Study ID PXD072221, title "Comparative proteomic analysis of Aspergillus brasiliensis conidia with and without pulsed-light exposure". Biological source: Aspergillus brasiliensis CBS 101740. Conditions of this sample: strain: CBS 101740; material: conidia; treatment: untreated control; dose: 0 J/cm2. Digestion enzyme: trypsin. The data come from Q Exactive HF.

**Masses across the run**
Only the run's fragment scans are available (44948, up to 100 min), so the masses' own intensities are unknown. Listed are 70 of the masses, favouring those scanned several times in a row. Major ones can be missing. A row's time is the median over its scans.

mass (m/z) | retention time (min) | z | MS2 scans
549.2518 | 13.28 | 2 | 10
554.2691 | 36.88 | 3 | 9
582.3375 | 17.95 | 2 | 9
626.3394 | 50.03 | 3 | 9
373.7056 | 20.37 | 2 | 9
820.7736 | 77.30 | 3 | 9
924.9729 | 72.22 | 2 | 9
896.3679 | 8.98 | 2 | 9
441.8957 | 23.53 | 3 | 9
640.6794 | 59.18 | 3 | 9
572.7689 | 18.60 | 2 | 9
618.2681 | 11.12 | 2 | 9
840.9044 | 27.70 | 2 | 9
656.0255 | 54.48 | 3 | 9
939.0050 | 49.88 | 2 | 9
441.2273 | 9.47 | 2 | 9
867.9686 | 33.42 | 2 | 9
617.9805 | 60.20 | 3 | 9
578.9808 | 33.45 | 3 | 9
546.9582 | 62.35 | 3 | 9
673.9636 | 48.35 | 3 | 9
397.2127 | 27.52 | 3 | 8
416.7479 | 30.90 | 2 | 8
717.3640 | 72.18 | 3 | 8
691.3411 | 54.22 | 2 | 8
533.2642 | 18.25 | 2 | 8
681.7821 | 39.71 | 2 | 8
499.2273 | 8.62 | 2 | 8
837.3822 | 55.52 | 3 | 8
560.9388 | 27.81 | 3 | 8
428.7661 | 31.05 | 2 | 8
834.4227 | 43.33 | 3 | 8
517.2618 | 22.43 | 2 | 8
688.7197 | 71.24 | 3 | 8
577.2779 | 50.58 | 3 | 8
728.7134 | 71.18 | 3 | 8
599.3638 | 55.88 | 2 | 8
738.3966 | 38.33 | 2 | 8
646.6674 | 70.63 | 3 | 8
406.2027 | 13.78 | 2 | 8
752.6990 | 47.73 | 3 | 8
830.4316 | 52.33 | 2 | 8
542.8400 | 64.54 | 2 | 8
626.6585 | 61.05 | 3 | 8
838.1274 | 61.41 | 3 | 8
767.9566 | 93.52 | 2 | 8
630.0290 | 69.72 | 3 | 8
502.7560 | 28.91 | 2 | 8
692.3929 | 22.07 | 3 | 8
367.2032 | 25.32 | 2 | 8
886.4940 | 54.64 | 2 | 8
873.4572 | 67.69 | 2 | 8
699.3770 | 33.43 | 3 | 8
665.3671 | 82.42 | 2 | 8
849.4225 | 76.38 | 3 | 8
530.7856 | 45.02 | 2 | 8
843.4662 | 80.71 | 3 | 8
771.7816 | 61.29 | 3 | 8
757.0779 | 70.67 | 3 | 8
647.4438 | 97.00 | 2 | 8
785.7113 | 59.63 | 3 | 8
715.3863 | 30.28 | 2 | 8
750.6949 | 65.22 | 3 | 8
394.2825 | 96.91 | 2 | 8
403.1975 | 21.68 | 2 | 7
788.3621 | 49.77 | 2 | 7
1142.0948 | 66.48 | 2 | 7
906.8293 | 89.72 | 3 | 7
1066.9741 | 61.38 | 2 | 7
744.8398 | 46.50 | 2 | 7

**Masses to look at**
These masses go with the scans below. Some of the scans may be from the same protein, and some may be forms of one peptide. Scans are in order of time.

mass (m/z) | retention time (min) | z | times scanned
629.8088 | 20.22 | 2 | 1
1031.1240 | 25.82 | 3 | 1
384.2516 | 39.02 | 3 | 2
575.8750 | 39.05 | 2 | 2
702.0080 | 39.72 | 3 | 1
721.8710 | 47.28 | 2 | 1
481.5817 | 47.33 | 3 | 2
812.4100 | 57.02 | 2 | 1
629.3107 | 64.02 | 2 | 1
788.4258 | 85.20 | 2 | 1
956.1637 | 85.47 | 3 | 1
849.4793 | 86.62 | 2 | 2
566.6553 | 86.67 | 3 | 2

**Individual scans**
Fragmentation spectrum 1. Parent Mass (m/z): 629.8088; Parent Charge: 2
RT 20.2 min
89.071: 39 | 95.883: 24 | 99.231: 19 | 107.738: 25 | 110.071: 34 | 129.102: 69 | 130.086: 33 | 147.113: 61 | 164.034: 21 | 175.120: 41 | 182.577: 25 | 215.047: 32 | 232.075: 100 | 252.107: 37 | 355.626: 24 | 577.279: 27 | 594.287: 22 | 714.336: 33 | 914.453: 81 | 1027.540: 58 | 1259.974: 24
What each peak is: 110.07 -> immonium H, 129.10 -> y1-H2O+, 130.09 -> y1-NH3+, 147.11 -> y1+, 232.08 -> b2+, 577.28 -> y5+, 594.29 -> y10++, 714.34 -> y6+, 914.45 -> y8+, 1027.54 -> y9+
Best match: AC(+57.02)LSLHDESVK
ID confidence: secure
Could also be: none
From: PCI domain-containing protein (ASPBRDRAFT_112510, A0A1L9V346)

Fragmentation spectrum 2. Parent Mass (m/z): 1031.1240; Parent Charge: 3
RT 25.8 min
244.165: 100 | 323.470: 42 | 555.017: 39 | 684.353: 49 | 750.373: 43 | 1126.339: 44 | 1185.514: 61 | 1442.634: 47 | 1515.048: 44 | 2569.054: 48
What each peak is: 244.17 -> y2+, 684.35 -> y6+, 1185.51 -> y11+, 1442.63 -> y14+
Best match: LSGDKGTDKEGDVAM(+15.99)EGAEGEDAEPEVDPK
ID confidence: uncertain
Could also be: none
From: PCI domain-containing protein (ASPBRDRAFT_112510, A0A1L9V346), if the peptide is right

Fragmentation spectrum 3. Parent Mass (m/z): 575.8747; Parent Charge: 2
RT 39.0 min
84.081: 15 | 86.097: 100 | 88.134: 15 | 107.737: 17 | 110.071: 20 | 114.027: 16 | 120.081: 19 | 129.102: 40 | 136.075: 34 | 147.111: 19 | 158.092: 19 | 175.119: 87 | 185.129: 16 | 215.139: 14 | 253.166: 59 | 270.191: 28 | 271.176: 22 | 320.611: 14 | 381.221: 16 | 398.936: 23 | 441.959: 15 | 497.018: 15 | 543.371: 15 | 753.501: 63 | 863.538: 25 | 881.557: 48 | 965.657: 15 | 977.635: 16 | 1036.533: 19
What each peak is: 86.10 -> immonium L/I, 158.09 -> y1-NH3+, 175.12 -> y1+, 185.13 -> int LA, 253.17 -> b2-NH3+, 270.19 -> b2+, 271.18 -> y2-NH3+, 381.22 -> b3-NH3+, 543.37 -> y5+, 753.50 -> y7+, 863.54 -> b8+, 881.56 -> y8+
Best match: IRQPLLAALR
ID confidence: secure
Could also be: none
From: PCI domain-containing protein (ASPBRDRAFT_112510, A0A1L9V346)

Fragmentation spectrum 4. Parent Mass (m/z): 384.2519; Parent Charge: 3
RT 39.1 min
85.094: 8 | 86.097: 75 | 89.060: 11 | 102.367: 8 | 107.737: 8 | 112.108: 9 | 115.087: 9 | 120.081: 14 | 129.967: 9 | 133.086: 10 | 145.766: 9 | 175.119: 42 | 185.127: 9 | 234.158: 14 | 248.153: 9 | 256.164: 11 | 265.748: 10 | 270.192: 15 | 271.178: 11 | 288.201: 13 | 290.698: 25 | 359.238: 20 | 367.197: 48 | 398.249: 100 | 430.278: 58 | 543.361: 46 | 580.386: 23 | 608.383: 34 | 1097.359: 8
The same neutral mass as scan 3, at another charge and at about the same time. Shared peaks include scan 3's b2+, y1+ and y5+.
What each peak is: 86.10 -> immonium L/I, 175.12 -> y1+, 185.13 -> int LA, 248.15 -> b4++, 256.16 -> int LAA, 270.19 -> b2+, 271.18 -> y2-NH3+, 288.20 -> y2+, 359.24 -> y3+, 398.25 -> b3+, 430.28 -> y4+, 543.36 -> y5+, 580.39 -> a5+, 608.38 -> b5+
Best match: IRQPLLAALR
ID confidence: secure
Could also be: none
From: PCI domain-containing protein (ASPBRDRAFT_112510, A0A1L9V346)

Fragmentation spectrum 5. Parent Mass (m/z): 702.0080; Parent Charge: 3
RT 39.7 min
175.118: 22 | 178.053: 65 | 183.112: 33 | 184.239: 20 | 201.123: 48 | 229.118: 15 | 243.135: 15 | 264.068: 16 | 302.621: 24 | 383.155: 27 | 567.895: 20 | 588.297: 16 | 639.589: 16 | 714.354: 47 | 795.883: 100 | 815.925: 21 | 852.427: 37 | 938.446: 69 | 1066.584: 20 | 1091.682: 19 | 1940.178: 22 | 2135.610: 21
What each peak is: 175.12 -> y1+, 201.12 -> a2+, 229.12 -> b2+, 383.16 -> b4-H2O+, 588.30 -> y4+, 714.35 -> y12++, 795.88 -> y13++, 852.43 -> y14++, 938.45 -> y16++
Best match: EVGDIYATREPGEVFHER
ID confidence: probable
Could also be: none
From: PCI domain-containing protein (ASPBRDRAFT_112510, A0A1L9V346)

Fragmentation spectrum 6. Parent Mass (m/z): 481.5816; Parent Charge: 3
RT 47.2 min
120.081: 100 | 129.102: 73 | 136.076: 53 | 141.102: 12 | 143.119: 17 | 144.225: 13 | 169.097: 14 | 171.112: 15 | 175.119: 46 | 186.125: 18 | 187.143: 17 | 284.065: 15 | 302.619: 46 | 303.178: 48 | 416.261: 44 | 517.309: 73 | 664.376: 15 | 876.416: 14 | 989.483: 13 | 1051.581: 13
What each peak is: 120.08 -> immonium F, 136.08 -> immonium Y, 169.10 -> b2-NH3+, 175.12 -> y1+, 186.13 -> b2+, 303.18 -> y2+, 416.26 -> y3+, 517.31 -> y4+, 664.38 -> y5+, 876.42 -> y7-H2O+
Best match: GKYSLDDFTLQR
ID confidence: secure
Could also be: none
From: cAMP-dependent protein kinase (ASPBRDRAFT_405588, A0A1L9UXK0)

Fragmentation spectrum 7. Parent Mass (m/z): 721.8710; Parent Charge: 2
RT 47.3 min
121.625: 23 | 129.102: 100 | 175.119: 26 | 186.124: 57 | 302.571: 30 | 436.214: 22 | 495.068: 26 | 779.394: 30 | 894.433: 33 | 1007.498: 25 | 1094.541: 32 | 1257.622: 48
What each peak is: 175.12 -> y1+, 186.12 -> b2+, 436.21 -> b4+, 779.39 -> y6+, 894.43 -> y7+, 1007.50 -> y8+, 1094.54 -> y9+, 1257.62 -> y10+
Best match: GKYSLDDFTLQR
ID confidence: secure
Could also be: none
From: cAMP-dependent protein kinase (ASPBRDRAFT_405588, A0A1L9UXK0)

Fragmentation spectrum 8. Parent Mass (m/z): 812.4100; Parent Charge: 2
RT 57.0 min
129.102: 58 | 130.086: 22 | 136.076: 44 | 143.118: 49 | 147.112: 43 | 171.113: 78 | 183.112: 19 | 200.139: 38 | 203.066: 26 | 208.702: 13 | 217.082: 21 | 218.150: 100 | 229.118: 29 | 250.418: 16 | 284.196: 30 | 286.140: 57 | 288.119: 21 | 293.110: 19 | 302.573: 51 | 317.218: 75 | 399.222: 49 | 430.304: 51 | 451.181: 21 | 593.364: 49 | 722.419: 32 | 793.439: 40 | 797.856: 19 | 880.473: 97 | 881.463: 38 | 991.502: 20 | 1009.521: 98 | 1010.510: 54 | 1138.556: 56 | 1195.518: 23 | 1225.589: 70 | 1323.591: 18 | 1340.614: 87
What each peak is: 129.10 -> y1-H2O+, 130.09 -> y1-NH3+, 136.08 -> immonium Y, 143.12 -> a2+, 147.11 -> y1+, 171.11 -> b2+, 200.14 -> y2-H2O+, 203.07 -> int DS, 217.08 -> int SE, 218.15 -> y2+, 229.12 -> int LD, 284.20 -> b3+, 286.14 -> int GLD, 288.12 -> int ESA, 293.11 -> int EY, 317.22 -> y3+, 399.22 -> b4+, 430.30 -> y4+, 451.18 -> int SAEY, 593.36 -> y5+, 722.42 -> y6+, 793.44 -> y7+, 880.47 -> y8+, 991.50 -> y9-H2O+, 1009.52 -> y9+, 1138.56 -> y10+, 1225.59 -> y11+, 1323.59 -> y12-NH3+, 1340.61 -> y12+
Best match: LGLDSEESAEYIVAK
ID confidence: secure
Could also be: none
From: PCI domain-containing protein (ASPBRDRAFT_112510, A0A1L9V346)

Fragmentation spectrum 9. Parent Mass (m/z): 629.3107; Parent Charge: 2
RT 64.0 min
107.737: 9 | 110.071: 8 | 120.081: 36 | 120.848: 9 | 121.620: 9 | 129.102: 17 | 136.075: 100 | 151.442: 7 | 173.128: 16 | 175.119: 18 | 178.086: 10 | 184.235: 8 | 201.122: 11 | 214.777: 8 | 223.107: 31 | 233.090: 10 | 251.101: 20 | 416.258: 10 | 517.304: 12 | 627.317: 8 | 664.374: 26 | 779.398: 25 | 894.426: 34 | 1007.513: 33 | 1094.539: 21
Against scan 6, this peptide measures about 185.12 Da lighter. Recurring here: scan 6's y1+, y3+, y4+ and y5+.
What each peak is: 120.08 -> immonium F, 136.08 -> immonium Y, 173.13 -> int SL-CO, 175.12 -> y1+, 201.12 -> int SL, 223.11 -> a2+, 233.09 -> b2-H2O+, 251.10 -> b2+, 416.26 -> y3+, 517.30 -> y4+, 664.37 -> y5+, 779.40 -> y6+, 894.43 -> y7+, 1007.51 -> y8+, 1094.54 -> y9+
Best match: YSLDDFTLQR
ID confidence: secure
Could also be: none
From: cAMP-dependent protein kinase (ASPBRDRAFT_405588, A0A1L9UXK0)

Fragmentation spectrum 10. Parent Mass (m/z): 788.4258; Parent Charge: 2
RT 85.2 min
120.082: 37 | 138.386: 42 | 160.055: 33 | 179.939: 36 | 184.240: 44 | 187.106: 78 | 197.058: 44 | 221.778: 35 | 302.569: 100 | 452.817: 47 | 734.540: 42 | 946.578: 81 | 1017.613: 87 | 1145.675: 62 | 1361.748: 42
What each peak is: 187.11 -> a2+, 946.58 -> y8+, 1017.61 -> y9+, 1145.68 -> y10+, 1361.75 -> y12+
Best match: DVDTQATVMTLLLR
ID confidence: probable
Could also be: none
From: PCI domain-containing protein (ASPBRDRAFT_112510, A0A1L9V346)

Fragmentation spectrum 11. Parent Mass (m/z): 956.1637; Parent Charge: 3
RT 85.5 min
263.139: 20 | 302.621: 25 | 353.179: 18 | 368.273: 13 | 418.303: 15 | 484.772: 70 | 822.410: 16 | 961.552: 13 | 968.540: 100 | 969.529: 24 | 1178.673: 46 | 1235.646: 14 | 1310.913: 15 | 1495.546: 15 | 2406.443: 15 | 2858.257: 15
What each peak is: 263.14 -> b2+, 484.77 -> y10++, 968.54 -> y10+, 1178.67 -> y12+
Best match: VYFYYSLFYEQIAPLPPSPAATVTK picked at isotope +1
ID confidence: uncertain
Could also be: none
From: PCI domain-containing protein (ASPBRDRAFT_112510, A0A1L9V346), if the peptide is right

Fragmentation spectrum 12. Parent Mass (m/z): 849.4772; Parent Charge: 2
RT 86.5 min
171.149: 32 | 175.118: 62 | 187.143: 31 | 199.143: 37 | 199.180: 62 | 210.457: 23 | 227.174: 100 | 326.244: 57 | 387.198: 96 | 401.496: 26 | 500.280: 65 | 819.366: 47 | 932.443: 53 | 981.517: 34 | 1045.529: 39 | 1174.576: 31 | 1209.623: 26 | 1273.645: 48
What each peak is: 171.15 -> int VV-CO, 175.12 -> y1+, 199.14 -> int VV, 199.18 -> a2+, 227.17 -> b2+, 326.24 -> b3+, 387.20 -> y3+, 500.28 -> y4+, 819.37 -> y7+, 932.44 -> y8+, 1045.53 -> y9+, 1174.58 -> y10+, 1273.65 -> y11+
Best match: LLVVVELLM(+15.99)GDIPDR
ID confidence: secure
Could also be: none
From: PCI domain-containing protein (ASPBRDRAFT_112510, A0A1L9V346)

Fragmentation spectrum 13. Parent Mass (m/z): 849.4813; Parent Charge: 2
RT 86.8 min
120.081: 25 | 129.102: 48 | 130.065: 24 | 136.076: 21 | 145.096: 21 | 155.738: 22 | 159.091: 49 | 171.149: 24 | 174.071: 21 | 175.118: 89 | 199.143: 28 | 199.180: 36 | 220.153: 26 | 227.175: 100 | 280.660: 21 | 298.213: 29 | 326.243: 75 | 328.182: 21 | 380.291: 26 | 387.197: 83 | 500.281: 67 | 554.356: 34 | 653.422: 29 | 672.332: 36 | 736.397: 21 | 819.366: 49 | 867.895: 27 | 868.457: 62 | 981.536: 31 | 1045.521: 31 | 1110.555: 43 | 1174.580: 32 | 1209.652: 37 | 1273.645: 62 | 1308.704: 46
Same precursor as scan 12 and at about the same time. The peaks in common include scan 12's b3+, y1+, y3+, y4+, y7+, y9+, y10+ and y11+.
What each peak is: 171.15 -> int VV-CO, 175.12 -> y1+, 199.14 -> int VV, 199.18 -> a2+, 227.18 -> b2+, 298.21 -> int VVV, 326.24 -> b3+, 387.20 -> y3+, 500.28 -> y4+, 653.42 -> b6+, 672.33 -> y6+, 736.40 -> y13++, 819.37 -> y7+, 868.46 -> y8-CH4SO+, 981.54 -> y9-CH4SO+, 1045.52 -> y9+, 1174.58 -> y10+, 1209.65 -> y11-CH4SO+, 1273.65 -> y11+
Best match: LLVVVELLM(+15.99)GDIPDR
ID confidence: secure
Could also be: none
From: PCI domain-containing protein (ASPBRDRAFT_112510, A0A1L9V346)

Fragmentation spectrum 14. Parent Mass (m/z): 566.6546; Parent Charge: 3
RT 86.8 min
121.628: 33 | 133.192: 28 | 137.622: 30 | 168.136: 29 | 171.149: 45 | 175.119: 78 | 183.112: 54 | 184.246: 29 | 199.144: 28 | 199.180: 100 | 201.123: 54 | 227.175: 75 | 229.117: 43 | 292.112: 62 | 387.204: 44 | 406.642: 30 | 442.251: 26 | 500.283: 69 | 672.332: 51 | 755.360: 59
The same neutral mass as scan 12, at another charge and at about the same time. Shared peaks include that scan's b2+, y1+ and y4+.
What each peak is: 171.15 -> int VV-CO, 175.12 -> y1+, 199.14 -> int VV, 199.18 -> a2+, 201.12 -> int VE-CO, 227.18 -> b2+, 229.12 -> int VE, 500.28 -> y4+, 672.33 -> y6+
Best match: LLVVVELLM(+15.99)GDIPDR
ID confidence: probable
Could also be: none
From: PCI domain-containing protein (ASPBRDRAFT_112510, A0A1L9V346)

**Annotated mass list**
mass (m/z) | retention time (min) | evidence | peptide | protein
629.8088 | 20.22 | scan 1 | AC(+57.02)LSLHDESVK | PCI domain-containing protein (A0A1L9V346)
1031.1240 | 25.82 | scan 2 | LSGDKGTDKEGDVAM(+15.99)EGAEGEDAEPEVDPK (uncertain) | PCI domain-containing protein (A0A1L9V346), if the peptide is right
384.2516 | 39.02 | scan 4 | IRQPLLAALR | PCI domain-containing protein (A0A1L9V346)
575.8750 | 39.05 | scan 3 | IRQPLLAALR | PCI domain-containing protein (A0A1L9V346)
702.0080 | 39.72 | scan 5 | EVGDIYATREPGEVFHER | PCI domain-containing protein (A0A1L9V346)
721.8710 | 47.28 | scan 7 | GKYSLDDFTLQR | cAMP-dependent protein kinase (A0A1L9UXK0)
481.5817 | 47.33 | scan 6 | GKYSLDDFTLQR | cAMP-dependent protein kinase (A0A1L9UXK0)
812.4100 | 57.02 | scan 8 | LGLDSEESAEYIVAK | PCI domain-containing protein (A0A1L9V346)
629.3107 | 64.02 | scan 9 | YSLDDFTLQR | cAMP-dependent protein kinase (A0A1L9UXK0)
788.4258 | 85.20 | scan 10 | DVDTQATVMTLLLR | PCI domain-containing protein (A0A1L9V346)
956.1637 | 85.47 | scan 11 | VYFYYSLFYEQIAPLPPSPAATVTK picked at isotope +1 (uncertain) | PCI domain-containing protein (A0A1L9V346), if the peptide is right
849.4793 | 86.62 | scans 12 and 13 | LLVVVELLM(+15.99)GDIPDR | PCI domain-containing protein (A0A1L9V346)
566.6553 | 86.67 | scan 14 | LLVVVELLM(+15.99)GDIPDR | PCI domain-containing protein (A0A1L9V346)

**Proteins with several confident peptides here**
- Scans 1, 3, 4, 5, 8, 10, 12, 13 and 14: 6 peptides of PCI domain-containing protein (ASPBRDRAFT_112510, A0A1L9V346). These scans cover residues 332-341, 348-361, 437-451, 532-546, 568-585 and 588-598 of its 1112 residues. Scans 2 and 11 may belong here too.
- Scans 6, 7 and 9: 2 peptides of cAMP-dependent protein kinase (ASPBRDRAFT_405588, A0A1L9UXK0). These scans cover residues 160-171 of its 478 residues.